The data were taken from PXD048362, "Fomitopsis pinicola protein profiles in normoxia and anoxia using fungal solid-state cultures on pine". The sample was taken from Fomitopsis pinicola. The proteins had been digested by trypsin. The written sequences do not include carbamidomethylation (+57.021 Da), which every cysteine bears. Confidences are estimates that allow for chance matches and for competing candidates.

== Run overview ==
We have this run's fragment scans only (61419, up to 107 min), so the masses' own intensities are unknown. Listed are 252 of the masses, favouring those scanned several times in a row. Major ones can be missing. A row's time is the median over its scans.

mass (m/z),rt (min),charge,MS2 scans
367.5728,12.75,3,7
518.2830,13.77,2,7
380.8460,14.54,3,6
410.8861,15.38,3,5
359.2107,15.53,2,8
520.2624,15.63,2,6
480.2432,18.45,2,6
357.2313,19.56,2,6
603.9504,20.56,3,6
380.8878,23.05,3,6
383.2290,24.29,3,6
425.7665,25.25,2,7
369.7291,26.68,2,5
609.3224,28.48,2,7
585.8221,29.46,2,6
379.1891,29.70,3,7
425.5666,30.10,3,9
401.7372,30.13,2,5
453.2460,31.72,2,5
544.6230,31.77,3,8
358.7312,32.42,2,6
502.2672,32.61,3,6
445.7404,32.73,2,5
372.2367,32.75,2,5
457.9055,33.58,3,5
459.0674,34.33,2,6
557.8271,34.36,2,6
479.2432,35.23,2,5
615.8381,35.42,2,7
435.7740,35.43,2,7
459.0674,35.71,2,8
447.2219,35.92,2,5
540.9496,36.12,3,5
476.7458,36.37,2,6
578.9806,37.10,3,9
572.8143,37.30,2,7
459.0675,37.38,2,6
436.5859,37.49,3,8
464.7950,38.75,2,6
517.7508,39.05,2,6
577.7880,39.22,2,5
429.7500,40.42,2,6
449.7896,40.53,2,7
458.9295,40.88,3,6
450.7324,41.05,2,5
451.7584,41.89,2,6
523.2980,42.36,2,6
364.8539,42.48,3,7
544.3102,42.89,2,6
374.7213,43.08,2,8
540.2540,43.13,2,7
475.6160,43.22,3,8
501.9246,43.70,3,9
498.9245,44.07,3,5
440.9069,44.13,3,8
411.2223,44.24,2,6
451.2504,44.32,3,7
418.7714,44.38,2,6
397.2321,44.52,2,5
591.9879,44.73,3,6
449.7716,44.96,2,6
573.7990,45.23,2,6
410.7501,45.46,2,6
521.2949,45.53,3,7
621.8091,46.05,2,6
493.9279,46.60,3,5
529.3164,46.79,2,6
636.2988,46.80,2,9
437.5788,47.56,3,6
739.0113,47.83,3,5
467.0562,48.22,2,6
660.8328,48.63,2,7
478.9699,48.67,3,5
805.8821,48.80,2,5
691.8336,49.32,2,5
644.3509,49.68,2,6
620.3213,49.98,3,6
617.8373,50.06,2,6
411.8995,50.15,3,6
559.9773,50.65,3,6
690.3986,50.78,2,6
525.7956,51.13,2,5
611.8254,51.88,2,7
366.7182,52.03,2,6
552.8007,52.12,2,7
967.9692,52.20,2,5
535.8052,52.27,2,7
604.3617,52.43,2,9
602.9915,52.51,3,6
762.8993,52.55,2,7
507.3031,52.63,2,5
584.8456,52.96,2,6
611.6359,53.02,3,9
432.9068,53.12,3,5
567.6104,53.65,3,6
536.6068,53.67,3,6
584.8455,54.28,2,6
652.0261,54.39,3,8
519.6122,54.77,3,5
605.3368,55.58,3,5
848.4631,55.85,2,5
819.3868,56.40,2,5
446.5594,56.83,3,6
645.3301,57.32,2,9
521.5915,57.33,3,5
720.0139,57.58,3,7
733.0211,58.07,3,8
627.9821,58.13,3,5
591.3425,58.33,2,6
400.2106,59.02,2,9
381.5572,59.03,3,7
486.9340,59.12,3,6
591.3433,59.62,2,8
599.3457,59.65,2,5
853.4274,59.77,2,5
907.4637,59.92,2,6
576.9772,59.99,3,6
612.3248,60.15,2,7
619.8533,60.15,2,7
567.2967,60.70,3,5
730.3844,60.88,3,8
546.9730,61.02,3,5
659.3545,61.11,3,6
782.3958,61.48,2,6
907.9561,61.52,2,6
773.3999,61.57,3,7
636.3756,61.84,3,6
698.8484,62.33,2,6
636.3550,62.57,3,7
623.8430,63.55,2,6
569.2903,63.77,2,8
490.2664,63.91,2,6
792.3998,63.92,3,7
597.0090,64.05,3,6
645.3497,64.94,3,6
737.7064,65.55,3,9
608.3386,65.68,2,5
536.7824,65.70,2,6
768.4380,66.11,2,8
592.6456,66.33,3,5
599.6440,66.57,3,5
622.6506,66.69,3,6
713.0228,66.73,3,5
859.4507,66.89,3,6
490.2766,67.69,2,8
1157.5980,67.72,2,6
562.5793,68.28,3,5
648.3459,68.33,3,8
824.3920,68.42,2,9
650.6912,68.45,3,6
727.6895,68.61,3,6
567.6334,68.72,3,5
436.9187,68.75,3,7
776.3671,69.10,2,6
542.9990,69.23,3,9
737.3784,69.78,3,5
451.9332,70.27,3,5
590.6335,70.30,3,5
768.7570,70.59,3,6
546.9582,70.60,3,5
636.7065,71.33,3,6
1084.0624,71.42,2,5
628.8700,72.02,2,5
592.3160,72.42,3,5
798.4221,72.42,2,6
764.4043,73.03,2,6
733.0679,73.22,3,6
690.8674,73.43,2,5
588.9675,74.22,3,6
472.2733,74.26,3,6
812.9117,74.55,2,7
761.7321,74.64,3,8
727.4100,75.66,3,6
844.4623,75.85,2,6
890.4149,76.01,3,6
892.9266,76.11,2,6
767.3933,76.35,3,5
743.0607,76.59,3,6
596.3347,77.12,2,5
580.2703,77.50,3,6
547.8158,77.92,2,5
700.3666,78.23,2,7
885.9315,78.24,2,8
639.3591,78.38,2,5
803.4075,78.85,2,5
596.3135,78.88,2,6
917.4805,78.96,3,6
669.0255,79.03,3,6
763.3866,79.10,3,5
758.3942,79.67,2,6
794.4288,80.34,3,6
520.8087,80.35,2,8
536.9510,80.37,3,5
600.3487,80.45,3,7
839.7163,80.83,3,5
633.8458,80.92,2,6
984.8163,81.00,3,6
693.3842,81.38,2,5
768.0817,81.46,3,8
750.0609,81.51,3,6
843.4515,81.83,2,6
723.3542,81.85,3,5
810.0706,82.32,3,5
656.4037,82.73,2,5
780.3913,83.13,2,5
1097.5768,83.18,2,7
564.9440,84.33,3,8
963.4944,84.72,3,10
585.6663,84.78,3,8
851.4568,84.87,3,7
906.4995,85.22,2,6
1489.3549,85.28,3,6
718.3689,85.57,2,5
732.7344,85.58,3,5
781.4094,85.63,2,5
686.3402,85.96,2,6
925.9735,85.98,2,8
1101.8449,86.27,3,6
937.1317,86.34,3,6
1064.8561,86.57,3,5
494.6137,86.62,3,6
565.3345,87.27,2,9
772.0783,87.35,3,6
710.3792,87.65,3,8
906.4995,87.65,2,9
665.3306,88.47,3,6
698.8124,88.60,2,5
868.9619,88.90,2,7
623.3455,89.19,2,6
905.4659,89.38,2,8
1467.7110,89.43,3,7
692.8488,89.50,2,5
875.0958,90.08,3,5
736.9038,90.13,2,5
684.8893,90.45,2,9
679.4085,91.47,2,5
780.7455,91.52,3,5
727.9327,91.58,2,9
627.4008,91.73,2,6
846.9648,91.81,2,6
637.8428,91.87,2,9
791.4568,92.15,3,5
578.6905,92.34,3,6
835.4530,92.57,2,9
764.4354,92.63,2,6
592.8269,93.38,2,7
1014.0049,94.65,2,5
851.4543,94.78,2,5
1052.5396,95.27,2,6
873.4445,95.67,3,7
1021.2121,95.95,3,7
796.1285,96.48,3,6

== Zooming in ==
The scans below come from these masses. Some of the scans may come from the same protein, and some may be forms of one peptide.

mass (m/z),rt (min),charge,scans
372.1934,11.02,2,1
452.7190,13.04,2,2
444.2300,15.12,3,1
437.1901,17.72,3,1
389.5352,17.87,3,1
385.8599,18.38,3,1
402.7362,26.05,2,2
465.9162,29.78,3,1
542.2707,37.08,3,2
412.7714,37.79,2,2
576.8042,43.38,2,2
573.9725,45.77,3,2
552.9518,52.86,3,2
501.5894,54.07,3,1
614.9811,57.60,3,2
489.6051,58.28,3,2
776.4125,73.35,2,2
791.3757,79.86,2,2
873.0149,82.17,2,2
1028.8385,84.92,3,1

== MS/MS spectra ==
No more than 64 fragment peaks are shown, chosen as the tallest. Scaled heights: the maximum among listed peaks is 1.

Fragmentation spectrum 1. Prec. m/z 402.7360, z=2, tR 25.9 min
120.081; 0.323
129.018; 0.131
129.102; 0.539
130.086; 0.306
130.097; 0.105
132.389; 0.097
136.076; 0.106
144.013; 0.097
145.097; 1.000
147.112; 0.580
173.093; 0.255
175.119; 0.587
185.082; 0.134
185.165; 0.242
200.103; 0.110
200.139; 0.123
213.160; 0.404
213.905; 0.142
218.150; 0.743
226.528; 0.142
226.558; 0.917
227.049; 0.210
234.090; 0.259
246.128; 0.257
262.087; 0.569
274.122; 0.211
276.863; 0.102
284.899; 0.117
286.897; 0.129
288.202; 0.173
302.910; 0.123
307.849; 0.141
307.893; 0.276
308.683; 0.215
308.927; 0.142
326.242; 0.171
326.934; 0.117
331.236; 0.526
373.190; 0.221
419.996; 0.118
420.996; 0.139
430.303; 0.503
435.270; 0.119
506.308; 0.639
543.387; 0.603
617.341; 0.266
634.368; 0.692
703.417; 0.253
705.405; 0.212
Putative peptide: TCIVLAK - secure
Protein: 1,4-alpha-glucan-branching enzyme (FOMPIDRAFT_61895, S8F0M0, Fomitopsis schrenkii)
Peak annotations:
120.081; 0.323 <unknown>
129.018; 0.131 <unknown>
129.102; 0.539 <y1-H2O+>
130.086; 0.306 <y1-NH3+>
130.097; 0.105 <unknown>
132.389; 0.097 <unknown>
136.076; 0.106 <unknown>
144.013; 0.097 <unknown>
145.097; 1.000 <unknown>
147.112; 0.580 <y1+>
173.093; 0.255 <unknown>
175.119; 0.587 <unknown>
185.082; 0.134 <unknown>
185.165; 0.242 <unknown>
200.103; 0.110 <unknown>
200.139; 0.123 <y2-H2O+>
213.160; 0.404 <unknown>
213.905; 0.142 <unknown>
218.150; 0.743 <y2+>
226.528; 0.142 <unknown>
226.558; 0.917 <unknown>
227.049; 0.210 <unknown>
234.090; 0.259 <a2+>
246.128; 0.257 <unknown>
262.087; 0.569 <b2+>
274.122; 0.211 <unknown>
276.863; 0.102 <unknown>
284.899; 0.117 <unknown>
286.897; 0.129 <unknown>
288.202; 0.173 <unknown>
302.910; 0.123 <unknown>
307.849; 0.141 <unknown>
307.893; 0.276 <unknown>
308.683; 0.215 <unknown>
308.927; 0.142 <unknown>
326.242; 0.171 <internal IVL>
326.934; 0.117 <unknown>
331.236; 0.526 <y3+>
373.190; 0.221 <internal CIV>
419.996; 0.118 <unknown>
420.996; 0.139 <unknown>
430.303; 0.503 <y4+>
435.270; 0.119 <unknown>
506.308; 0.639 <unknown>
543.387; 0.603 <y5+>
617.341; 0.266 <unknown>
634.368; 0.692 <unknown>
703.417; 0.253 <y6+>
705.405; 0.212 <unknown>
Likely co-fragmented peptide: TAQAFLR/2 at m/z 403.73, with 173.093: b2+, 175.119: y1+, 288.202: y2+, 435.270: y3+, 506.308: y4+, 634.368: y5+, 705.405: y6+

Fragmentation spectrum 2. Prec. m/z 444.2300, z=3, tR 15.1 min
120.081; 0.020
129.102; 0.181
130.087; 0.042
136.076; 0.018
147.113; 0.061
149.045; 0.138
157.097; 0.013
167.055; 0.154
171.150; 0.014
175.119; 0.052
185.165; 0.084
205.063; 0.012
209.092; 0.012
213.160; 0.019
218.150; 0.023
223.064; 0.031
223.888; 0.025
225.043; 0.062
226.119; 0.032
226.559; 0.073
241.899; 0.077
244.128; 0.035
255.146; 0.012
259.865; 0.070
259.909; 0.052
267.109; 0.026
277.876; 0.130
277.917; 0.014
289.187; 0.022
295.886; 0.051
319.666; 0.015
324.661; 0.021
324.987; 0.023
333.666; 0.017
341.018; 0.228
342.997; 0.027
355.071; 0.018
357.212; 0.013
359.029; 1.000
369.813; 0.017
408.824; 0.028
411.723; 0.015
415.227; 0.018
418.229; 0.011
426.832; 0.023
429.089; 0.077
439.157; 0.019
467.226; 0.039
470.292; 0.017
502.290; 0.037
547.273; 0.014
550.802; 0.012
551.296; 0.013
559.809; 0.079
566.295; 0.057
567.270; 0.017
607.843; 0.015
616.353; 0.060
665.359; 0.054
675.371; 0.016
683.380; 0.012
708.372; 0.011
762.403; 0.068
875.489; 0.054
Putative peptide: HEGDKVVVYER - probable
Protein: 1,4-alpha-glucan-branching enzyme (FOMPIDRAFT_61895, S8F0M0, Fomitopsis schrenkii)
Peak annotations:
120.081; 0.020 <unknown>
129.102; 0.181 <unknown>
130.087; 0.042 <unknown>
136.076; 0.018 <imm Y>
147.113; 0.061 <unknown>
149.045; 0.138 <unknown>
157.097; 0.013 <unknown>
167.055; 0.154 <unknown>
171.150; 0.014 <unknown>
175.119; 0.052 <y1+>
185.165; 0.084 <unknown>
205.063; 0.012 <unknown>
209.092; 0.012 <unknown>
213.160; 0.019 <unknown>
218.150; 0.023 <unknown>
223.064; 0.031 <unknown>
223.888; 0.025 <unknown>
225.043; 0.062 <unknown>
226.119; 0.032 <unknown>
226.559; 0.073 <unknown>
241.899; 0.077 <unknown>
244.128; 0.035 <unknown>
255.146; 0.012 <unknown>
259.865; 0.070 <unknown>
259.909; 0.052 <unknown>
267.109; 0.026 <b2+>
277.876; 0.130 <unknown>
277.917; 0.014 <unknown>
289.187; 0.022 <unknown>
295.886; 0.051 <unknown>
319.666; 0.015 <unknown>
324.661; 0.021 <b6-H2O++>
324.987; 0.023 <unknown>
333.666; 0.017 <b6++>
341.018; 0.228 <unknown>
342.997; 0.027 <unknown>
355.071; 0.018 <unknown>
357.212; 0.013 <unknown>
359.029; 1.000 <unknown>
369.813; 0.017 <unknown>
408.824; 0.028 <unknown>
411.723; 0.015 <unknown>
415.227; 0.018 <unknown>
418.229; 0.011 <unknown>
426.832; 0.023 <unknown>
429.089; 0.077 <unknown>
439.157; 0.019 <b4+>
467.226; 0.039 <y3+>
470.292; 0.017 <unknown>
502.290; 0.037 <unknown>
547.273; 0.014 <unknown>
550.802; 0.012 <unknown>
551.296; 0.013 <unknown>
559.809; 0.079 <unknown>
566.295; 0.057 <y4+>
567.270; 0.017 <unknown>
607.843; 0.015 <unknown>
616.353; 0.060 <unknown>
665.359; 0.054 <y5+>
675.371; 0.016 <unknown>
683.380; 0.012 <unknown>
708.372; 0.011 <unknown>
762.403; 0.068 <unknown>
875.489; 0.054 <y7-NH3+>
Likely co-fragmented peptide: VLDKLSKEEAAK/3 at m/z 444.26, with 147.113: y1+, 213.160: b2+, 218.150: y2+, 289.187: y3+, 418.229: y4+, 547.273: y5+, 675.371: y6+, 762.403: y7+

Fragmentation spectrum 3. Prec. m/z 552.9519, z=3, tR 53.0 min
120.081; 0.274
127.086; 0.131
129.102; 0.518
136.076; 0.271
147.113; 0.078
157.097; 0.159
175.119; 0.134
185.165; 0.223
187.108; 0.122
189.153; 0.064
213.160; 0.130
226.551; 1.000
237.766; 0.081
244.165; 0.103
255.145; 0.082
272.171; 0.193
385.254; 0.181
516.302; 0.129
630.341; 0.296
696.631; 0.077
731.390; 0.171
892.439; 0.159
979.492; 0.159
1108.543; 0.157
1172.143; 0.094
Putative peptide: VGTYKEFTTNMLPR - secure
Protein: 1,4-alpha-glucan-branching enzyme (FOMPIDRAFT_61895, S8F0M0, Fomitopsis schrenkii)
Peak annotations:
120.081; 0.274 <imm F>
127.086; 0.131 <unknown>
129.102; 0.518 <a2+>
136.076; 0.271 <imm Y>
147.113; 0.078 <unknown>
157.097; 0.159 <b2+>
175.119; 0.134 <y1+>
185.165; 0.223 <unknown>
187.108; 0.122 <unknown>
189.153; 0.064 <unknown>
213.160; 0.130 <unknown>
226.551; 1.000 <unknown>
237.766; 0.081 <unknown>
244.165; 0.103 <unknown>
255.145; 0.082 <y2-NH3+>
272.171; 0.193 <y2+>
385.254; 0.181 <y3+>
516.302; 0.129 <y4+>
630.341; 0.296 <y5+>
696.631; 0.077 <unknown>
731.390; 0.171 <y6+>
892.439; 0.159 <unknown>
979.492; 0.159 <y8+>
1108.543; 0.157 <y9+>
1172.143; 0.094 <unknown>

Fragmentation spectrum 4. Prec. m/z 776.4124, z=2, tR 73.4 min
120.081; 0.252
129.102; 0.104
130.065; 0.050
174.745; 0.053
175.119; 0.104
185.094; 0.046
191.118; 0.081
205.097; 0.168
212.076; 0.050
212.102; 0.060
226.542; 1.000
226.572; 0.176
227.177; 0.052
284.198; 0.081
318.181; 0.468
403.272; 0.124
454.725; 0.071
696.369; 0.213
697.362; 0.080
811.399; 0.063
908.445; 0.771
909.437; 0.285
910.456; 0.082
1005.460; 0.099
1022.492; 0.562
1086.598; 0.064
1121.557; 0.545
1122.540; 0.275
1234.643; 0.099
Putative peptide: FGLIVNPDASVTYR - secure
Protein: 1,4-alpha-glucan-branching enzyme (FOMPIDRAFT_61895, S8F0M0, Fomitopsis schrenkii)
Peak annotations:
120.081; 0.252 <imm F>
129.102; 0.104 <unknown>
130.065; 0.050 <unknown>
174.745; 0.053 <unknown>
175.119; 0.104 <y1+>
185.094; 0.046 <unknown>
191.118; 0.081 <unknown>
205.097; 0.168 <b2+>
212.076; 0.050 <unknown>
212.102; 0.060 <internal NP>
226.542; 1.000 <unknown>
226.572; 0.176 <unknown>
227.177; 0.052 <internal LI>
284.198; 0.081 <internal GLI>
318.181; 0.468 <b3+>
403.272; 0.124 <unknown>
454.725; 0.071 <y8++>
696.369; 0.213 <y6+>
697.362; 0.080 <unknown>
811.399; 0.063 <y7+>
908.445; 0.771 <y8+>
909.437; 0.285 <unknown>
910.456; 0.082 <unknown>
1005.460; 0.099 <y9-NH3+>
1022.492; 0.562 <y9+>
1086.598; 0.064 <unknown>
1121.557; 0.545 <y10+>
1122.540; 0.275 <unknown>
1234.643; 0.099 <y11+>

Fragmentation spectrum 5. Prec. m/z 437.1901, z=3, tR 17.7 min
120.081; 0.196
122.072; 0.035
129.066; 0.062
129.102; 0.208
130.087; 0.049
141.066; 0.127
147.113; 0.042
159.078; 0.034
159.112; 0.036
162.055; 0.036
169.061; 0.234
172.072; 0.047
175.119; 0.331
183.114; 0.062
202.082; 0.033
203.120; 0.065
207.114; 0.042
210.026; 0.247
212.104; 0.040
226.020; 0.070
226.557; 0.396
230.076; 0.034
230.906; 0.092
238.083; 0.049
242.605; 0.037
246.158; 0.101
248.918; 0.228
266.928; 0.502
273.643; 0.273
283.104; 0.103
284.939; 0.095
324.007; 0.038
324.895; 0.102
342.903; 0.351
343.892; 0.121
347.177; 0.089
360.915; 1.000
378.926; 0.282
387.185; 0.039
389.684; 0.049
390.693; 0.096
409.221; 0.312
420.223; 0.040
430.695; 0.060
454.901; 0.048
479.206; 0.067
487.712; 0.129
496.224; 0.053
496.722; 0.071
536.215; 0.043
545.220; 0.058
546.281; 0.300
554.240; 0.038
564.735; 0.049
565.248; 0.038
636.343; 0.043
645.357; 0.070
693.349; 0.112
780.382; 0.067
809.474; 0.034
Putative peptide: EGNDNSFHYAR - secure
Protein: 1,4-alpha-glucan-branching enzyme (FOMPIDRAFT_61895, S8F0M0, Fomitopsis schrenkii)
Peak annotations:
120.081; 0.196 <imm F>
122.072; 0.035 <unknown>
129.066; 0.062 <unknown>
129.102; 0.208 <unknown>
130.087; 0.049 <unknown>
141.066; 0.127 <unknown>
147.113; 0.042 <unknown>
159.078; 0.034 <a2+>
159.112; 0.036 <unknown>
162.055; 0.036 <unknown>
169.061; 0.234 <b2-H2O+>
172.072; 0.047 <unknown>
175.119; 0.331 <y1+>
183.114; 0.062 <unknown>
202.082; 0.033 <unknown>
203.120; 0.065 <unknown>
207.114; 0.042 <unknown>
210.026; 0.247 <unknown>
212.104; 0.040 <unknown>
226.020; 0.070 <unknown>
226.557; 0.396 <unknown>
230.076; 0.034 <unknown>
230.906; 0.092 <unknown>
238.083; 0.049 <unknown>
242.605; 0.037 <unknown>
246.158; 0.101 <y2+>
248.918; 0.228 <unknown>
266.928; 0.502 <unknown>
273.643; 0.273 <y4++>
283.104; 0.103 <b3-H2O+>
284.939; 0.095 <unknown>
324.007; 0.038 <unknown>
324.895; 0.102 <unknown>
342.903; 0.351 <unknown>
343.892; 0.121 <unknown>
347.177; 0.089 <y5++>
360.915; 1.000 <unknown>
378.926; 0.282 <unknown>
387.185; 0.039 <unknown>
389.684; 0.049 <unknown>
390.693; 0.096 <y6++>
409.221; 0.312 <y3+>
420.223; 0.040 <unknown>
430.695; 0.060 <unknown>
454.901; 0.048 <unknown>
479.206; 0.067 <unknown>
487.712; 0.129 <unknown>
496.224; 0.053 <y8-H2O++>
496.722; 0.071 <y8-NH3++>
536.215; 0.043 <unknown>
545.220; 0.058 <unknown>
546.281; 0.300 <y4+>
554.240; 0.038 <unknown>
564.735; 0.049 <unknown>
565.248; 0.038 <unknown>
636.343; 0.043 <unknown>
645.357; 0.070 <unknown>
693.349; 0.112 <y5+>
780.382; 0.067 <y6+>
809.474; 0.034 <unknown>

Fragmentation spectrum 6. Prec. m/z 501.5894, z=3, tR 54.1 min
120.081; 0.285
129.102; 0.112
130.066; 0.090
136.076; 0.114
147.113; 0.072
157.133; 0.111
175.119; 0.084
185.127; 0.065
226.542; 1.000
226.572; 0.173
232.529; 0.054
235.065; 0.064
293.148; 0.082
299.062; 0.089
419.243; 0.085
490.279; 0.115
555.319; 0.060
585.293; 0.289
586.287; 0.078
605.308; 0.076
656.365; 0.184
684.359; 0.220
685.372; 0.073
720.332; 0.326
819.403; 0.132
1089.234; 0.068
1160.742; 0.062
Putative peptide: RQWNVVDDAMLR - secure
Protein: 1,4-alpha-glucan-branching enzyme (FOMPIDRAFT_61895, S8F0M0, Fomitopsis schrenkii)
Peak annotations:
120.081; 0.285 <unknown>
129.102; 0.112 <unknown>
130.066; 0.090 <unknown>
136.076; 0.114 <unknown>
147.113; 0.072 <unknown>
157.133; 0.111 <unknown>
175.119; 0.084 <y1+>
185.127; 0.065 <unknown>
226.542; 1.000 <unknown>
226.572; 0.173 <unknown>
232.529; 0.054 <unknown>
235.065; 0.064 <unknown>
293.148; 0.082 <b4++>
299.062; 0.089 <unknown>
419.243; 0.085 <y3+>
490.279; 0.115 <y4+>
555.319; 0.060 <unknown>
585.293; 0.289 <b4+>
586.287; 0.078 <unknown>
605.308; 0.076 <y5+>
656.365; 0.184 <a5+>
684.359; 0.220 <b5+>
685.372; 0.073 <unknown>
720.332; 0.326 <y6+>
819.403; 0.132 <y7+>
1089.234; 0.068 <unknown>
1160.742; 0.062 <unknown>

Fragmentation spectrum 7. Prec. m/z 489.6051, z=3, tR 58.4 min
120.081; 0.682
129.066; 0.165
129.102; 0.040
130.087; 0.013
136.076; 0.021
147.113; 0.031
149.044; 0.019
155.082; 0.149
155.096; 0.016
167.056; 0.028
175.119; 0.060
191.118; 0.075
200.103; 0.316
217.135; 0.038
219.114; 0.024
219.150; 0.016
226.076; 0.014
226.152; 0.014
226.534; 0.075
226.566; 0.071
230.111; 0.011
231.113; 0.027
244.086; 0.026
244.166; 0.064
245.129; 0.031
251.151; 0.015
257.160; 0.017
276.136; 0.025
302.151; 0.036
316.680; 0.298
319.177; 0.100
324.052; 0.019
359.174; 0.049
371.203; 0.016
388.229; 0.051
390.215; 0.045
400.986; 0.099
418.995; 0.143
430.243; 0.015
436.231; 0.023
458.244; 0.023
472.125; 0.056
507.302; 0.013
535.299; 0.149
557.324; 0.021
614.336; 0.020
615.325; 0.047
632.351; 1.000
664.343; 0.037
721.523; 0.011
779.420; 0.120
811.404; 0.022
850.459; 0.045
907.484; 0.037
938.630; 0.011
Putative peptide: HLAGGVEFVEAIPK - secure
Protein: Acetyl-CoA synthetase-like protein (FOMPIDRAFT_1144338, S8EBM3, Fomitopsis schrenkii)
Peak annotations:
120.081; 0.682 <imm F>
129.066; 0.165 <unknown>
129.102; 0.040 <y1-H2O+>
130.087; 0.013 <y1-NH3+>
136.076; 0.021 <unknown>
147.113; 0.031 <y1+>
149.044; 0.019 <unknown>
155.082; 0.149 <unknown>
155.096; 0.016 <unknown>
167.056; 0.028 <unknown>
175.119; 0.060 <unknown>
191.118; 0.075 <unknown>
200.103; 0.316 <unknown>
217.135; 0.038 <unknown>
219.114; 0.024 <unknown>
219.150; 0.016 <unknown>
226.076; 0.014 <unknown>
226.152; 0.014 <unknown>
226.534; 0.075 <unknown>
226.566; 0.071 <unknown>
230.111; 0.011 <unknown>
231.113; 0.027 <unknown>
244.086; 0.026 <unknown>
244.166; 0.064 <y2+>
245.129; 0.031 <unknown>
251.151; 0.015 <b2+>
257.160; 0.017 <unknown>
276.136; 0.025 <unknown>
302.151; 0.036 <unknown>
316.680; 0.298 <unknown>
319.177; 0.100 <unknown>
324.052; 0.019 <unknown>
359.174; 0.049 <unknown>
371.203; 0.016 <unknown>
388.229; 0.051 <unknown>
390.215; 0.045 <unknown>
400.986; 0.099 <unknown>
418.995; 0.143 <unknown>
430.243; 0.015 <unknown>
436.231; 0.023 <b5+>
458.244; 0.023 <y8-NH3++>
472.125; 0.056 <unknown>
507.302; 0.013 <a6+>
535.299; 0.149 <b6+>
557.324; 0.021 <unknown>
614.336; 0.020 <unknown>
615.325; 0.047 <unknown>
632.351; 1.000 <unknown>
664.343; 0.037 <b7+>
721.523; 0.011 <unknown>
779.420; 0.120 <unknown>
811.404; 0.022 <b8+>
850.459; 0.045 <unknown>
907.484; 0.037 <unknown>
938.630; 0.011 <unknown>
Likely co-fragmented peptide: AGAFPFNVR/2 at m/z 489.76, with 129.066: b2+, 175.119: y1+, 200.103: b3+, 388.229: y3+, 632.351: y5+, 779.420: y6+, 850.459: y7+, 907.484: y8+

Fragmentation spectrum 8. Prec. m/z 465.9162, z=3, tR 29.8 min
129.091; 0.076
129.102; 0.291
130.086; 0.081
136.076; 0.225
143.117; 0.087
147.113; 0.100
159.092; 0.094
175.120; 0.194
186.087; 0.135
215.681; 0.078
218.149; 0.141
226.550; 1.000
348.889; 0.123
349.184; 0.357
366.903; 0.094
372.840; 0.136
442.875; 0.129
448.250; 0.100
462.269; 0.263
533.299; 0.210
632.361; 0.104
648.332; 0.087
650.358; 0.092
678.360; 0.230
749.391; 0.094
Putative peptide: SRTYGLANAISSR - secure
Protein: Acetyl-CoA synthetase-like protein (FOMPIDRAFT_1144338, S8EBM3, Fomitopsis schrenkii)
Peak annotations:
129.091; 0.076 <unknown>
129.102; 0.291 <unknown>
130.086; 0.081 <unknown>
136.076; 0.225 <imm Y>
143.117; 0.087 <unknown>
147.113; 0.100 <unknown>
159.092; 0.094 <unknown>
175.120; 0.194 <y1+>
186.087; 0.135 <unknown>
215.681; 0.078 <unknown>
218.149; 0.141 <unknown>
226.550; 1.000 <unknown>
348.889; 0.123 <unknown>
349.184; 0.357 <y3+>
366.903; 0.094 <unknown>
372.840; 0.136 <unknown>
442.875; 0.129 <unknown>
448.250; 0.100 <unknown>
462.269; 0.263 <y4+>
533.299; 0.210 <unknown>
632.361; 0.104 <unknown>
648.332; 0.087 <unknown>
650.358; 0.092 <unknown>
678.360; 0.230 <b6+>
749.391; 0.094 <b7+>

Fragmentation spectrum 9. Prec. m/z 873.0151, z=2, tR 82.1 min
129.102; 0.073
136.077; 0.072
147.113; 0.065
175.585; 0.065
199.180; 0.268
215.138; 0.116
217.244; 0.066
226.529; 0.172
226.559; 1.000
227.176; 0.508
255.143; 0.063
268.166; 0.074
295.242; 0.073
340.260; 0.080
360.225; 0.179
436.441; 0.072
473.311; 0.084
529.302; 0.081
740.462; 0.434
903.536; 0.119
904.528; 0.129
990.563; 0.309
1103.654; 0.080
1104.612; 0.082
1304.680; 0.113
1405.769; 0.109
Putative peptide: LLITSNLSYPVAIAAAK - secure
Protein: Acetyl-CoA synthetase-like protein (FOMPIDRAFT_1144338, S8EBM3, Fomitopsis schrenkii)
Peak annotations:
129.102; 0.073 <y1-H2O+>
136.077; 0.072 <imm Y>
147.113; 0.065 <y1+>
175.585; 0.065 <unknown>
199.180; 0.268 <a2+>
215.138; 0.116 <internal IT>
217.244; 0.066 <unknown>
226.529; 0.172 <unknown>
226.559; 1.000 <unknown>
227.176; 0.508 <b2+>
255.143; 0.063 <unknown>
268.166; 0.074 <internal PVA>
295.242; 0.073 <unknown>
340.260; 0.080 <b3+>
360.225; 0.179 <y4+>
436.441; 0.072 <unknown>
473.311; 0.084 <y5+>
529.302; 0.081 <unknown>
740.462; 0.434 <y8+>
903.536; 0.119 <y9+>
904.528; 0.129 <unknown>
990.563; 0.309 <y10+>
1103.654; 0.080 <y11+>
1104.612; 0.082 <unknown>
1304.680; 0.113 <unknown>
1405.769; 0.109 <y14+>

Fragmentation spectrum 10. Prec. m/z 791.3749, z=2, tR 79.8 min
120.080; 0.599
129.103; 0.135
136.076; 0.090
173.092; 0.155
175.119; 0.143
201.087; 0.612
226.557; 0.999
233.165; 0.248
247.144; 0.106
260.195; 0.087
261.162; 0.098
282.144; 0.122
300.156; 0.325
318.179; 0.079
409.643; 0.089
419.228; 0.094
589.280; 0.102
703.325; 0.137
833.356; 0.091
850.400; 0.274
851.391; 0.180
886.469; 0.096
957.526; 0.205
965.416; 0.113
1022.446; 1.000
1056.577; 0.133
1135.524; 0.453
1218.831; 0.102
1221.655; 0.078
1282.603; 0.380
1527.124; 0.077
Putative peptide: EAVFIGDFNNWNR - secure
Protein: 1,4-alpha-glucan-branching enzyme (FOMPIDRAFT_61895, S8F0M0, Fomitopsis schrenkii)
Peak annotations:
120.080; 0.599 <imm F>
129.103; 0.135 <unknown>
136.076; 0.090 <unknown>
173.092; 0.155 <a2+>
175.119; 0.143 <y1+>
201.087; 0.612 <b2+>
226.557; 0.999 <unknown>
233.165; 0.248 <internal FI-CO>
247.144; 0.106 <internal VF>
260.195; 0.087 <unknown>
261.162; 0.098 <internal FI>
282.144; 0.122 <b3-H2O+>
300.156; 0.325 <b3+>
318.179; 0.079 <internal AVF>
409.643; 0.089 <unknown>
419.228; 0.094 <unknown>
589.280; 0.102 <y4+>
703.325; 0.137 <y5+>
833.356; 0.091 <y6-NH3+>
850.400; 0.274 <y6+>
851.391; 0.180 <unknown>
886.469; 0.096 <unknown>
957.526; 0.205 <unknown>
965.416; 0.113 <y7+>
1022.446; 1.000 <y8+>
1056.577; 0.133 <unknown>
1135.524; 0.453 <y9+>
1218.831; 0.102 <unknown>
1221.655; 0.078 <unknown>
1282.603; 0.380 <y10+>
1527.124; 0.077 <unknown>

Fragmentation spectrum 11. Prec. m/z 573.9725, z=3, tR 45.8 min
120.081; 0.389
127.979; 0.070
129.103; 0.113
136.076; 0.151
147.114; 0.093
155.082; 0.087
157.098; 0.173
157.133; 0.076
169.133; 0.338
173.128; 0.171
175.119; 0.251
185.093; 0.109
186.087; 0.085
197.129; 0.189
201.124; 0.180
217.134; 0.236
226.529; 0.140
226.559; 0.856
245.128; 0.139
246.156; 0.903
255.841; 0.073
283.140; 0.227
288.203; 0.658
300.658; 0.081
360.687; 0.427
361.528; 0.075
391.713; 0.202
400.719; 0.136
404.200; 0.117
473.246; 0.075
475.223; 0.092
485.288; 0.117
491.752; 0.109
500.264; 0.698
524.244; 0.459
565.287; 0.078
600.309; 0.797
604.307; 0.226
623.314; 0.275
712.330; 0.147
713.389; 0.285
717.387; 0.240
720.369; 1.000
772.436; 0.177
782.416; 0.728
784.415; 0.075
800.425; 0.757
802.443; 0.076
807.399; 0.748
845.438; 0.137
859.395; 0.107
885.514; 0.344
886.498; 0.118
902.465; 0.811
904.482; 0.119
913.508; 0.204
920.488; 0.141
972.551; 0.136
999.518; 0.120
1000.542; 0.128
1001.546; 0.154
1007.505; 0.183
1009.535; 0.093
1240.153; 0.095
Putative peptide: RVTQDLSISPVYDAR - secure
Protein: 1,4-alpha-glucan-branching enzyme (FOMPIDRAFT_61895, S8F0M0, Fomitopsis schrenkii)
Peak annotations:
120.081; 0.389 <b2-NH3++>
127.979; 0.070 <unknown>
129.103; 0.113 <unknown>
136.076; 0.151 <imm Y>
147.114; 0.093 <unknown>
155.082; 0.087 <unknown>
157.098; 0.173 <internal SP-CO>
157.133; 0.076 <unknown>
169.133; 0.338 <internal PV-CO>
173.128; 0.171 <internal VT-CO>
175.119; 0.251 <y1+>
185.093; 0.109 <internal SP>
186.087; 0.085 <unknown>
197.129; 0.189 <internal PV>
201.124; 0.180 <internal VT>
217.134; 0.236 <unknown>
226.529; 0.140 <unknown>
226.559; 0.856 <unknown>
245.128; 0.139 <unknown>
246.156; 0.903 <y2+>
255.841; 0.073 <unknown>
283.140; 0.227 <unknown>
288.203; 0.658 <unknown>
300.658; 0.081 <b5++>
360.687; 0.427 <y6++>
361.528; 0.075 <unknown>
391.713; 0.202 <b7-H2O++>
400.719; 0.136 <b7++>
404.200; 0.117 <y7++>
473.246; 0.075 <unknown>
475.223; 0.092 <unknown>
485.288; 0.117 <b4+>
491.752; 0.109 <unknown>
500.264; 0.698 <unknown>
524.244; 0.459 <y4+>
565.287; 0.078 <unknown>
600.309; 0.797 <b5+>
604.307; 0.226 <unknown>
623.314; 0.275 <y5+>
712.330; 0.147 <unknown>
713.389; 0.285 <b6+>
717.387; 0.240 <unknown>
720.369; 1.000 <y6+>
772.436; 0.177 <a7+>
782.416; 0.728 <unknown>
784.415; 0.075 <unknown>
800.425; 0.757 <b7+>
802.443; 0.076 <unknown>
807.399; 0.748 <y7+>
845.438; 0.137 <unknown>
859.395; 0.107 <unknown>
885.514; 0.344 <a8+>
886.498; 0.118 <unknown>
902.465; 0.811 <y8-H2O+>
904.482; 0.119 <unknown>
913.508; 0.204 <b8+>
920.488; 0.141 <y8+>
972.551; 0.136 <a9+>
999.518; 0.120 <unknown>
1000.542; 0.128 <b9+>
1001.546; 0.154 <b9+ 13C>
1007.505; 0.183 <y9+>
1009.535; 0.093 <unknown>
1240.153; 0.095 <unknown>
Likely co-fragmented peptide: FPGQLNSDLR/2 at m/z 573.80, with 245.128: b2+, 288.203: y2+, 604.307: y5+, 717.387: y6+, 859.395: b8+, 999.518: y9+

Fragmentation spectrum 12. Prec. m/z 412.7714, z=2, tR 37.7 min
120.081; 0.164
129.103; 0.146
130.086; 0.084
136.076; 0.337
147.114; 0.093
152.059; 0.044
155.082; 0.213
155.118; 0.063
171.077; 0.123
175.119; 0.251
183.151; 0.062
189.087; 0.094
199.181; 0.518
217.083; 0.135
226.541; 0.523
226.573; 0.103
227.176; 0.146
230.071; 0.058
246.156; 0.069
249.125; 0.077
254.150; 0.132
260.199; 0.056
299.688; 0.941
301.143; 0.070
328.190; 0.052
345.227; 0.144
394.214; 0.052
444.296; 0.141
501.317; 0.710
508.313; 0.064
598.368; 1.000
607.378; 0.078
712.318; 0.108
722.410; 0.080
Putative peptide: LLPGVVAR - probable; else LIPGVVAR - outside chance
Leucine and isoleucine cannot be told apart here.
Protein: Acetyl-CoA synthetase-like protein (FOMPIDRAFT_1144338, S8EBM3, Fomitopsis schrenkii)
Peak annotations under the best match:
120.081; 0.164 <unknown>
129.103; 0.146 <unknown>
130.086; 0.084 <unknown>
136.076; 0.337 <unknown>
147.114; 0.093 <unknown>
152.059; 0.044 <unknown>
155.082; 0.213 <internal PG>
155.118; 0.063 <unknown>
171.077; 0.123 <unknown>
175.119; 0.251 <y1+>
183.151; 0.062 <unknown>
189.087; 0.094 <unknown>
199.181; 0.518 <a2+>
217.083; 0.135 <unknown>
226.541; 0.523 <unknown>
226.573; 0.103 <unknown>
227.176; 0.146 <b2+>
230.071; 0.058 <unknown>
246.156; 0.069 <y2+>
249.125; 0.077 <unknown>
254.150; 0.132 <internal PGV>
260.199; 0.056 <unknown>
299.688; 0.941 <y6++>
301.143; 0.070 <unknown>
328.190; 0.052 <unknown>
345.227; 0.144 <y3+>
394.214; 0.052 <unknown>
444.296; 0.141 <y4+>
501.317; 0.710 <y5+>
508.313; 0.064 <unknown>
598.368; 1.000 <y6+>
607.378; 0.078 <unknown>
712.318; 0.108 <unknown>
722.410; 0.080 <unknown>

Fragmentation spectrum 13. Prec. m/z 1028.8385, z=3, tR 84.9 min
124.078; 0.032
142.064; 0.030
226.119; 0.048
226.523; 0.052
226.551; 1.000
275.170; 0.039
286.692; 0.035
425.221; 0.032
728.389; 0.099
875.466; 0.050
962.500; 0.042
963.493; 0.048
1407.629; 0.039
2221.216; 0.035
Putative peptide: ILPQVCVGQGYGMTETSTTVSFPQIDQK - uncertain
Protein: Acetyl-CoA synthetase-like protein (FOMPIDRAFT_1144338, S8EBM3, Fomitopsis schrenkii), if the peptide is right
Peak annotations:
124.078; 0.032 <unknown>
142.064; 0.030 <unknown>
226.119; 0.048 <unknown>
226.523; 0.052 <unknown>
226.551; 1.000 <unknown>
275.170; 0.039 <y2+>
286.692; 0.035 <unknown>
425.221; 0.032 <unknown>
728.389; 0.099 <y6+>
875.466; 0.050 <y7+>
962.500; 0.042 <y8+>
963.493; 0.048 <unknown>
1407.629; 0.039 <unknown>
2221.216; 0.035 <unknown>

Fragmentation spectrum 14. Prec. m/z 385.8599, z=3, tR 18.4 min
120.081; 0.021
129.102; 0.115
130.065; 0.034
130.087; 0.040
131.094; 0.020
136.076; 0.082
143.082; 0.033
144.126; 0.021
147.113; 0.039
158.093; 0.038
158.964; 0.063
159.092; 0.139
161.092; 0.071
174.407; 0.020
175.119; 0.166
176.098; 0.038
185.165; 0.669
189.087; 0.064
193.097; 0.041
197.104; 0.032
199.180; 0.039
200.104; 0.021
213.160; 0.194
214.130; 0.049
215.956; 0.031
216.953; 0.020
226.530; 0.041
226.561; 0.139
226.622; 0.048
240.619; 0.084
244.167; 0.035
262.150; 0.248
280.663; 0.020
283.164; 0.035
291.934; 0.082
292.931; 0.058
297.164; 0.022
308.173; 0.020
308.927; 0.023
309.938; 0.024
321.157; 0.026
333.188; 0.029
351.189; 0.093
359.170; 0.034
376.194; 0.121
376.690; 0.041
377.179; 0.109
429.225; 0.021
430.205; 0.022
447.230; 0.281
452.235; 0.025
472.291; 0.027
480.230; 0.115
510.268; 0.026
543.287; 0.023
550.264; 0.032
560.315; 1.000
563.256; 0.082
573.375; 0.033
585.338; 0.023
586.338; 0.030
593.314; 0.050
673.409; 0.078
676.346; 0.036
Putative peptide: GRHELWDSR - secure
Protein: 1,4-alpha-glucan-branching enzyme (FOMPIDRAFT_61895, S8F0M0, Fomitopsis schrenkii)
Peak annotations:
120.081; 0.021 <unknown>
129.102; 0.115 <unknown>
130.065; 0.034 <unknown>
130.087; 0.040 <unknown>
131.094; 0.020 <unknown>
136.076; 0.082 <unknown>
143.082; 0.033 <unknown>
144.126; 0.021 <unknown>
147.113; 0.039 <unknown>
158.093; 0.038 <y1-NH3+>
158.964; 0.063 <unknown>
159.092; 0.139 <imm W>
161.092; 0.071 <unknown>
174.407; 0.020 <unknown>
175.119; 0.166 <y1+>
176.098; 0.038 <b3++>
185.165; 0.669 <unknown>
189.087; 0.064 <unknown>
193.097; 0.041 <unknown>
197.104; 0.032 <b2-NH3+>
199.180; 0.039 <unknown>
200.104; 0.021 <unknown>
213.160; 0.194 <unknown>
214.130; 0.049 <b2+>
215.956; 0.031 <unknown>
216.953; 0.020 <unknown>
226.530; 0.041 <unknown>
226.561; 0.139 <unknown>
226.622; 0.048 <unknown>
240.619; 0.084 <b4++>
244.167; 0.035 <unknown>
262.150; 0.248 <y2+>
280.663; 0.020 <unknown>
283.164; 0.035 <unknown>
291.934; 0.082 <unknown>
292.931; 0.058 <unknown>
297.164; 0.022 <b5++>
308.173; 0.020 <unknown>
308.927; 0.023 <unknown>
309.938; 0.024 <unknown>
321.157; 0.026 <unknown>
333.188; 0.029 <unknown>
351.189; 0.093 <b3+>
359.170; 0.034 <y3-H2O+>
376.194; 0.121 <unknown>
376.690; 0.041 <unknown>
377.179; 0.109 <y3+>
429.225; 0.021 <unknown>
430.205; 0.022 <unknown>
447.230; 0.281 <unknown>
452.235; 0.025 <a4+>
472.291; 0.027 <unknown>
480.230; 0.115 <b4+>
510.268; 0.026 <unknown>
543.287; 0.023 <unknown>
550.264; 0.032 <unknown>
560.315; 1.000 <unknown>
563.256; 0.082 <y4+>
573.375; 0.033 <unknown>
585.338; 0.023 <unknown>
586.338; 0.030 <unknown>
593.314; 0.050 <b5+>
673.409; 0.078 <unknown>
676.346; 0.036 <y5+>

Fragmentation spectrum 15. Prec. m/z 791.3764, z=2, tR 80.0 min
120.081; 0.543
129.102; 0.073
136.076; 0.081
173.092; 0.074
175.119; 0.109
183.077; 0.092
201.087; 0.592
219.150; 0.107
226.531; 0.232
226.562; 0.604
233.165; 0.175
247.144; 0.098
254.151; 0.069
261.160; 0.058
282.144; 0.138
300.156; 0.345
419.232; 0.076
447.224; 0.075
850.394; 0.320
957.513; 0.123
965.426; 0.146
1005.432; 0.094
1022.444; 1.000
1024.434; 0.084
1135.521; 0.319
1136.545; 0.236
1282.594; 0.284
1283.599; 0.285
Same precursor as scan 10 and at about the same time. Shared peaks include that scan's b2+, b3+, y1+, y6+, y7+, y8+, y9+ and y10+.
Putative peptide: EAVFIGDFNNWNR - secure
Protein: 1,4-alpha-glucan-branching enzyme (FOMPIDRAFT_61895, S8F0M0, Fomitopsis schrenkii)
Peak annotations:
120.081; 0.543 <imm F>
129.102; 0.073 <unknown>
136.076; 0.081 <unknown>
173.092; 0.074 <a2+>
175.119; 0.109 <y1+>
183.077; 0.092 <b2-H2O+>
201.087; 0.592 <b2+>
219.150; 0.107 <internal VF-CO>
226.531; 0.232 <unknown>
226.562; 0.604 <unknown>
233.165; 0.175 <internal FI-CO>
247.144; 0.098 <internal VF>
254.151; 0.069 <unknown>
261.160; 0.058 <internal FI>
282.144; 0.138 <b3-H2O+>
300.156; 0.345 <b3+>
419.232; 0.076 <a4+>
447.224; 0.075 <b4+>
850.394; 0.320 <y6+>
957.513; 0.123 <unknown>
965.426; 0.146 <y7+>
1005.432; 0.094 <unknown>
1022.444; 1.000 <y8+>
1024.434; 0.084 <unknown>
1135.521; 0.319 <y9+>
1136.545; 0.236 <unknown>
1282.594; 0.284 <y10+>
1283.599; 0.285 <y10+ 13C>

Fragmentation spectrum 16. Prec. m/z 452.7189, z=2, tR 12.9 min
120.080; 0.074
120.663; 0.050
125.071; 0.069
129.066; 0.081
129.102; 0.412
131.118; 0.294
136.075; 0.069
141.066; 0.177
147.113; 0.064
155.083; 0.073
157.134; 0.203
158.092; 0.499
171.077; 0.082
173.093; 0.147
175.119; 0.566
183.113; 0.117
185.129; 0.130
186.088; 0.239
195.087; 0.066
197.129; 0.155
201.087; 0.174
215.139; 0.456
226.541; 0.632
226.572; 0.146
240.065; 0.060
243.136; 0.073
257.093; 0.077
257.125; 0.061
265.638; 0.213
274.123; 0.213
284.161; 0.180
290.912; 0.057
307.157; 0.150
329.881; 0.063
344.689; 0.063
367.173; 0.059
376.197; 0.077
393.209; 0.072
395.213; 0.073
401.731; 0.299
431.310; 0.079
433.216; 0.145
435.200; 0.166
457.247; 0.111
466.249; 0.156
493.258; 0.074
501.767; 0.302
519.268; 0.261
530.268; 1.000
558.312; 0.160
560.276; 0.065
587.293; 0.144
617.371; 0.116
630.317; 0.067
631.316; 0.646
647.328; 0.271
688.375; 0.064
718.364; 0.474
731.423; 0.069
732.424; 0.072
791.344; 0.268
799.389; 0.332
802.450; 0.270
Putative peptide: ICTPGSGGR - secure
Protein: Acetyl-CoA synthetase-like protein (FOMPIDRAFT_1144338, S8EBM3, Fomitopsis schrenkii)
Peak annotations:
120.080; 0.074 <unknown>
120.663; 0.050 <unknown>
125.071; 0.069 <unknown>
129.066; 0.081 <unknown>
129.102; 0.412 <unknown>
131.118; 0.294 <unknown>
136.075; 0.069 <unknown>
141.066; 0.177 <unknown>
147.113; 0.064 <unknown>
155.083; 0.073 <unknown>
157.134; 0.203 <unknown>
158.092; 0.499 <y1-NH3+>
171.077; 0.082 <unknown>
173.093; 0.147 <unknown>
175.119; 0.566 <y1+>
183.113; 0.117 <unknown>
185.129; 0.130 <unknown>
186.088; 0.239 <unknown>
195.087; 0.066 <unknown>
197.129; 0.155 <unknown>
201.087; 0.174 <unknown>
215.139; 0.456 <unknown>
226.541; 0.632 <unknown>
226.572; 0.146 <unknown>
240.065; 0.060 <unknown>
243.136; 0.073 <unknown>
257.093; 0.077 <unknown>
257.125; 0.061 <y6-NH3++>
265.638; 0.213 <y6++>
274.123; 0.213 <b2+>
284.161; 0.180 <unknown>
290.912; 0.057 <unknown>
307.157; 0.150 <y7-H2O++>
329.881; 0.063 <unknown>
344.689; 0.063 <unknown>
367.173; 0.059 <unknown>
376.197; 0.077 <y4+>
393.209; 0.072 <unknown>
395.213; 0.073 <unknown>
401.731; 0.299 <unknown>
431.310; 0.079 <unknown>
433.216; 0.145 <y5+>
435.200; 0.166 <unknown>
457.247; 0.111 <unknown>
466.249; 0.156 <unknown>
493.258; 0.074 <unknown>
501.767; 0.302 <unknown>
519.268; 0.261 <unknown>
530.268; 1.000 <y6+>
558.312; 0.160 <unknown>
560.276; 0.065 <unknown>
587.293; 0.144 <unknown>
617.371; 0.116 <unknown>
630.317; 0.067 <unknown>
631.316; 0.646 <y7+>
647.328; 0.271 <unknown>
688.375; 0.064 <unknown>
718.364; 0.474 <unknown>
731.423; 0.069 <unknown>
732.424; 0.072 <unknown>
791.344; 0.268 <y8+>
799.389; 0.332 <unknown>
802.450; 0.270 <unknown>

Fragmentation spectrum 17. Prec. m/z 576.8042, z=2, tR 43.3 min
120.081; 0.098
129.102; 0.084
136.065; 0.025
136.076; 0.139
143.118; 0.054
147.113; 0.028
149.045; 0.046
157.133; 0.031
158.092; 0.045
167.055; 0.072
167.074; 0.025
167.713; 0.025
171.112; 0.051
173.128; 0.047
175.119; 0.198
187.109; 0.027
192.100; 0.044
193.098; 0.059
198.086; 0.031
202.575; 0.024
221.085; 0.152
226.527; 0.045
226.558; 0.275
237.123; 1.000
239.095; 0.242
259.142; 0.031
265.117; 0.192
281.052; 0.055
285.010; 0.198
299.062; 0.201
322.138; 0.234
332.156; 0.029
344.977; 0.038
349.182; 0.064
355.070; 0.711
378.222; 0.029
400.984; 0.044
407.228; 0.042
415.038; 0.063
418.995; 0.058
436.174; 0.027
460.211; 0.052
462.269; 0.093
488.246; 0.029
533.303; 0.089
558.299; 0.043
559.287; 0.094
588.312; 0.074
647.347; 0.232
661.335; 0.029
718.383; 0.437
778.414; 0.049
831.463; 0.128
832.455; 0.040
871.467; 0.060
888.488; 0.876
Against scan 8, the neutral mass is about 243.13 Da lighter. Recurring here: scan 8's y1+, y3+ and y4+.
Putative peptide: TYGLANAISSR - secure
Protein: Acetyl-CoA synthetase-like protein (FOMPIDRAFT_1144338, S8EBM3, Fomitopsis schrenkii)
Peak annotations:
120.081; 0.098 <unknown>
129.102; 0.084 <unknown>
136.065; 0.025 <unknown>
136.076; 0.139 <imm Y>
143.118; 0.054 <internal GL-CO>
147.113; 0.028 <unknown>
149.045; 0.046 <unknown>
157.133; 0.031 <unknown>
158.092; 0.045 <y1-NH3+>
167.055; 0.072 <unknown>
167.074; 0.025 <unknown>
167.713; 0.025 <unknown>
171.112; 0.051 <internal GL>
173.128; 0.047 <unknown>
175.119; 0.198 <y1+>
187.109; 0.027 <unknown>
192.100; 0.044 <unknown>
193.098; 0.059 <unknown>
198.086; 0.031 <unknown>
202.575; 0.024 <unknown>
221.085; 0.152 <unknown>
226.527; 0.045 <unknown>
226.558; 0.275 <unknown>
237.123; 1.000 <a2+>
239.095; 0.242 <unknown>
259.142; 0.031 <unknown>
265.117; 0.192 <b2+>
281.052; 0.055 <unknown>
285.010; 0.198 <unknown>
299.062; 0.201 <unknown>
322.138; 0.234 <b3+>
332.156; 0.029 <y3-NH3+>
344.977; 0.038 <unknown>
349.182; 0.064 <y3+>
355.070; 0.711 <unknown>
378.222; 0.029 <unknown>
400.984; 0.044 <unknown>
407.228; 0.042 <y8-H2O++>
415.038; 0.063 <unknown>
418.995; 0.058 <unknown>
436.174; 0.027 <unknown>
460.211; 0.052 <unknown>
462.269; 0.093 <y4+>
488.246; 0.029 <b5-H2O+>
533.303; 0.089 <y5+>
558.299; 0.043 <unknown>
559.287; 0.094 <unknown>
588.312; 0.074 <unknown>
647.347; 0.232 <y6+>
661.335; 0.029 <unknown>
718.383; 0.437 <y7+>
778.414; 0.049 <unknown>
831.463; 0.128 <y8+>
832.455; 0.040 <unknown>
871.467; 0.060 <y9-NH3+>
888.488; 0.876 <y9+>

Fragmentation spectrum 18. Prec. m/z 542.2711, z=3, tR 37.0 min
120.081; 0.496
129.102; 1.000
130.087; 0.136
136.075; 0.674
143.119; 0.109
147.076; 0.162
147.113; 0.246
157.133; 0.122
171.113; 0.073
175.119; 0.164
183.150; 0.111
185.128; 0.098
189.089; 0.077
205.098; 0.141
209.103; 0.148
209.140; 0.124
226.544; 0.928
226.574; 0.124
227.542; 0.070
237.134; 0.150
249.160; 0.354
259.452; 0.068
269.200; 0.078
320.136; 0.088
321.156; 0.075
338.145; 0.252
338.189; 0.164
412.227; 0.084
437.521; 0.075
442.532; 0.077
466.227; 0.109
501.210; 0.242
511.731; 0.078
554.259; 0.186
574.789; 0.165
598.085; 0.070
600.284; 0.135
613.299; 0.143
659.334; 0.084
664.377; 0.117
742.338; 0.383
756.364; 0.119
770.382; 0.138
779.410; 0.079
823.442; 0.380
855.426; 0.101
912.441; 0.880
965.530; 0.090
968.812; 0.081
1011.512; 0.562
Putative peptide: IYEAHVGISTSEYR - secure
Protein: 1,4-alpha-glucan-branching enzyme (FOMPIDRAFT_61895, S8F0M0, Fomitopsis schrenkii)
Peak annotations:
120.081; 0.496 <unknown>
129.102; 1.000 <unknown>
130.087; 0.136 <unknown>
136.075; 0.674 <imm Y>
143.119; 0.109 <unknown>
147.076; 0.162 <unknown>
147.113; 0.246 <unknown>
157.133; 0.122 <unknown>
171.113; 0.073 <unknown>
175.119; 0.164 <y1+>
183.150; 0.111 <unknown>
185.128; 0.098 <unknown>
189.089; 0.077 <unknown>
205.098; 0.141 <unknown>
209.103; 0.148 <unknown>
209.140; 0.124 <unknown>
226.544; 0.928 <unknown>
226.574; 0.124 <unknown>
227.542; 0.070 <unknown>
237.134; 0.150 <unknown>
249.160; 0.354 <a2+>
259.452; 0.068 <unknown>
269.200; 0.078 <unknown>
320.136; 0.088 <internal EAH-H2O>
321.156; 0.075 <y2-NH3+>
338.145; 0.252 <internal EAH>
338.189; 0.164 <y2+>
412.227; 0.084 <unknown>
437.521; 0.075 <unknown>
442.532; 0.077 <unknown>
466.227; 0.109 <unknown>
501.210; 0.242 <internal YEAH>
511.731; 0.078 <unknown>
554.259; 0.186 <y4+>
574.789; 0.165 <y10++>
598.085; 0.070 <unknown>
600.284; 0.135 <unknown>
613.299; 0.143 <unknown>
659.334; 0.084 <unknown>
664.377; 0.117 <unknown>
742.338; 0.383 <y6+>
756.364; 0.119 <y13++>
770.382; 0.138 <b7+>
779.410; 0.079 <unknown>
823.442; 0.380 <unknown>
855.426; 0.101 <y7+>
912.441; 0.880 <y8+>
965.530; 0.090 <unknown>
968.812; 0.081 <unknown>
1011.512; 0.562 <y9+>

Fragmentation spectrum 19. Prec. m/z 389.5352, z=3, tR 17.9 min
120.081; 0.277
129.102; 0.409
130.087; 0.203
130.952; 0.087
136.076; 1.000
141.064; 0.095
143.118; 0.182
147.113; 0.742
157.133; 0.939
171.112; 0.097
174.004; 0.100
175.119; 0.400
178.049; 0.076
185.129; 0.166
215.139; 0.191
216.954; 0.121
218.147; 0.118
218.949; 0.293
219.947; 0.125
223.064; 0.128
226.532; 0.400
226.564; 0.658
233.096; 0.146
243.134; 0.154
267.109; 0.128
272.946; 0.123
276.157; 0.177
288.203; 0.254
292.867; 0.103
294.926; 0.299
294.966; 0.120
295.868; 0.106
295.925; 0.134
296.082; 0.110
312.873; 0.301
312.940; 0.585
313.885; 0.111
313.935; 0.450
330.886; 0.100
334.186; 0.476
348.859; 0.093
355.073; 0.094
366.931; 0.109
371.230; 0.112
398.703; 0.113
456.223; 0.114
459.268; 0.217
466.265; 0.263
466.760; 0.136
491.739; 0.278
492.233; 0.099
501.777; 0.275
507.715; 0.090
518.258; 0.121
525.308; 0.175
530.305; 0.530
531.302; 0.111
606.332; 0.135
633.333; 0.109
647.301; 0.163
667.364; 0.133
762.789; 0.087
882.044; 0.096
Putative peptide: AIADEHANLGR - secure
Protein: PH domain-containing protein (FOMPIDRAFT_1063443, S8DLV3, Fomitopsis schrenkii)
Peak annotations:
120.081; 0.277 <unknown>
129.102; 0.409 <unknown>
130.087; 0.203 <unknown>
130.952; 0.087 <unknown>
136.076; 1.000 <unknown>
141.064; 0.095 <unknown>
143.118; 0.182 <unknown>
147.113; 0.742 <unknown>
157.133; 0.939 <a2+>
171.112; 0.097 <unknown>
174.004; 0.100 <unknown>
175.119; 0.400 <y1+>
178.049; 0.076 <unknown>
185.129; 0.166 <b2+>
215.139; 0.191 <unknown>
216.954; 0.121 <unknown>
218.147; 0.118 <unknown>
218.949; 0.293 <unknown>
219.947; 0.125 <unknown>
223.064; 0.128 <unknown>
226.532; 0.400 <unknown>
226.564; 0.658 <unknown>
233.096; 0.146 <unknown>
243.134; 0.154 <unknown>
267.109; 0.128 <unknown>
272.946; 0.123 <unknown>
276.157; 0.177 <unknown>
288.203; 0.254 <unknown>
292.867; 0.103 <unknown>
294.926; 0.299 <unknown>
294.966; 0.120 <unknown>
295.868; 0.106 <unknown>
295.925; 0.134 <unknown>
296.082; 0.110 <unknown>
312.873; 0.301 <unknown>
312.940; 0.585 <unknown>
313.885; 0.111 <unknown>
313.935; 0.450 <unknown>
330.886; 0.100 <unknown>
334.186; 0.476 <y6++>
348.859; 0.093 <unknown>
355.073; 0.094 <unknown>
366.931; 0.109 <unknown>
371.230; 0.112 <unknown>
398.703; 0.113 <y7++>
456.223; 0.114 <y8++>
459.268; 0.217 <y4+>
466.265; 0.263 <unknown>
466.760; 0.136 <unknown>
491.739; 0.278 <y9++>
492.233; 0.099 <unknown>
501.777; 0.275 <unknown>
507.715; 0.090 <unknown>
518.258; 0.121 <unknown>
525.308; 0.175 <unknown>
530.305; 0.530 <y5+>
531.302; 0.111 <unknown>
606.332; 0.135 <unknown>
633.333; 0.109 <unknown>
647.301; 0.163 <unknown>
667.364; 0.133 <y6+>
762.789; 0.087 <unknown>
882.044; 0.096 <unknown>

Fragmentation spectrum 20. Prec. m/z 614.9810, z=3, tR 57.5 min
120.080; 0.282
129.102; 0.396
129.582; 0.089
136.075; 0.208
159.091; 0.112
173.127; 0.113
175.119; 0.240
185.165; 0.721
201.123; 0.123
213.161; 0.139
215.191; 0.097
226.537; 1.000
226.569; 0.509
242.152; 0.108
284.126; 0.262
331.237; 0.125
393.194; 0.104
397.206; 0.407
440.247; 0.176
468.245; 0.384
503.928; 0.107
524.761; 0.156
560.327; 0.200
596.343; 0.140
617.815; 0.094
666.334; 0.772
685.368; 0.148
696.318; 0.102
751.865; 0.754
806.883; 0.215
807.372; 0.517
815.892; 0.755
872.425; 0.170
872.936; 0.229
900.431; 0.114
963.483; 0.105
Putative peptide: VLQGNPWMIEDATGRR - secure
Protein: Acetyl-CoA synthetase-like protein (FOMPIDRAFT_1144338, S8EBM3, Fomitopsis schrenkii)
Peak annotations:
120.080; 0.282 <unknown>
129.102; 0.396 <unknown>
129.582; 0.089 <unknown>
136.075; 0.208 <unknown>
159.091; 0.112 <imm W>
173.127; 0.113 <unknown>
175.119; 0.240 <y1+>
185.165; 0.721 <a2+>
201.123; 0.123 <unknown>
213.161; 0.139 <b2+>
215.191; 0.097 <unknown>
226.537; 1.000 <unknown>
226.569; 0.509 <unknown>
242.152; 0.108 <internal LQ>
284.126; 0.262 <unknown>
331.237; 0.125 <unknown>
393.194; 0.104 <unknown>
397.206; 0.407 <unknown>
440.247; 0.176 <unknown>
468.245; 0.384 <unknown>
503.928; 0.107 <unknown>
524.761; 0.156 <y9++>
560.327; 0.200 <y5+>
596.343; 0.140 <unknown>
617.815; 0.094 <y10++>
666.334; 0.772 <y11++>
685.368; 0.148 <unknown>
696.318; 0.102 <unknown>
751.865; 0.754 <y13++>
806.883; 0.215 <y14-H2O++>
807.372; 0.517 <y14-NH3++>
815.892; 0.755 <y14++>
872.425; 0.170 <y15++>
872.936; 0.229 <unknown>
900.431; 0.114 <unknown>
963.483; 0.105 <unknown>

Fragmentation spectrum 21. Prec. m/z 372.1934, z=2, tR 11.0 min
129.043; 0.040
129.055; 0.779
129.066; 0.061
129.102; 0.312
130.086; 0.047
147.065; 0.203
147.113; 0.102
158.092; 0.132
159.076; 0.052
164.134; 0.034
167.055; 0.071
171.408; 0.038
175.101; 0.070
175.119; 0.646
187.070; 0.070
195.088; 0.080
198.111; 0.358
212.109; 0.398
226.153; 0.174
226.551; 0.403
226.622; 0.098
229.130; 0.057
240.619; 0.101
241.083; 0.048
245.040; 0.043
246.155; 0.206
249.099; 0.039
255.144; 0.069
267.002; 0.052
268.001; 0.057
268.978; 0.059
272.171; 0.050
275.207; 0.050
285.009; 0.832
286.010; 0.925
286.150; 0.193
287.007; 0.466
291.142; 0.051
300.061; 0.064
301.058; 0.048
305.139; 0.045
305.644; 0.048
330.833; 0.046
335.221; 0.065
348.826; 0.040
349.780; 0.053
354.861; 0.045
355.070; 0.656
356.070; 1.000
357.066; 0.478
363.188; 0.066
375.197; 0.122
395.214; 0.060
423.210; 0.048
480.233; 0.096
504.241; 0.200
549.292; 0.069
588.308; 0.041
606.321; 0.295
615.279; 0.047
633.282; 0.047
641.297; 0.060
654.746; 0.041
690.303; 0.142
Putative peptide: unknown

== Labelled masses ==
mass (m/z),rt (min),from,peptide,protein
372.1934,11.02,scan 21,unknown,-
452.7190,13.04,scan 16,ICTPGSGGR,Acetyl-CoA synthetase-like protein (S8EBM3)
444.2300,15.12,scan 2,HEGDKVVVYER,"1,4-alpha-glucan-branching enzyme (S8F0M0)"
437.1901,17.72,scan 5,EGNDNSFHYAR,"1,4-alpha-glucan-branching enzyme (S8F0M0)"
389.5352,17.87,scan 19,AIADEHANLGR,PH domain-containing protein (S8DLV3)
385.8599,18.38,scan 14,GRHELWDSR,"1,4-alpha-glucan-branching enzyme (S8F0M0)"
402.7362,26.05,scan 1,TCIVLAK,"1,4-alpha-glucan-branching enzyme (S8F0M0)"
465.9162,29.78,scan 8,SRTYGLANAISSR,Acetyl-CoA synthetase-like protein (S8EBM3)
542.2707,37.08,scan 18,IYEAHVGISTSEYR,"1,4-alpha-glucan-branching enzyme (S8F0M0)"
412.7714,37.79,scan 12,LLPGVVAR,Acetyl-CoA synthetase-like protein (S8EBM3)
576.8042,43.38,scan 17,TYGLANAISSR,Acetyl-CoA synthetase-like protein (S8EBM3)
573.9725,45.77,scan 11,RVTQDLSISPVYDAR,"1,4-alpha-glucan-branching enzyme (S8F0M0)"
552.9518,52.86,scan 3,VGTYKEFTTNMLPR,"1,4-alpha-glucan-branching enzyme (S8F0M0)"
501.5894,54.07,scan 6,RQWNVVDDAMLR,"1,4-alpha-glucan-branching enzyme (S8F0M0)"
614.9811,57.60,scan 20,VLQGNPWMIEDATGRR,Acetyl-CoA synthetase-like protein (S8EBM3)
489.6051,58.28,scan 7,HLAGGVEFVEAIPK,Acetyl-CoA synthetase-like protein (S8EBM3)
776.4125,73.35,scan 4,FGLIVNPDASVTYR,"1,4-alpha-glucan-branching enzyme (S8F0M0)"
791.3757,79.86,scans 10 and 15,EAVFIGDFNNWNR,"1,4-alpha-glucan-branching enzyme (S8F0M0)"
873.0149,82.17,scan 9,LLITSNLSYPVAIAAAK,Acetyl-CoA synthetase-like protein (S8EBM3)
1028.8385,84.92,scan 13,ILPQVCVGQGYGMTETSTTVSFPQIDQK (uncertain),"Acetyl-CoA synthetase-like protein (S8EBM3), if the peptide is right"

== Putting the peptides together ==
- Scans 1, 2, 3, 4, 5, 6, 10, 11, 14, 15 and 18: 10 peptides of 1,4-alpha-glucan-branching enzyme (FOMPIDRAFT_61895, S8F0M0, Fomitopsis schrenkii). These scans cover residues 56-69, 77-89, 143-157, 182-209, 300-308, 537-559, 591-601 and 675-681 of its 681 residues.
- Scans 7, 8, 9, 12, 16, 17 and 20: 7 peptides of Acetyl-CoA synthetase-like protein (FOMPIDRAFT_1144338, S8EBM3, Fomitopsis schrenkii). These scans cover residues 37-52, 60-72, 128-144, 372-388 and 536-549 of its 581 residues. Scan 13 may belong here too.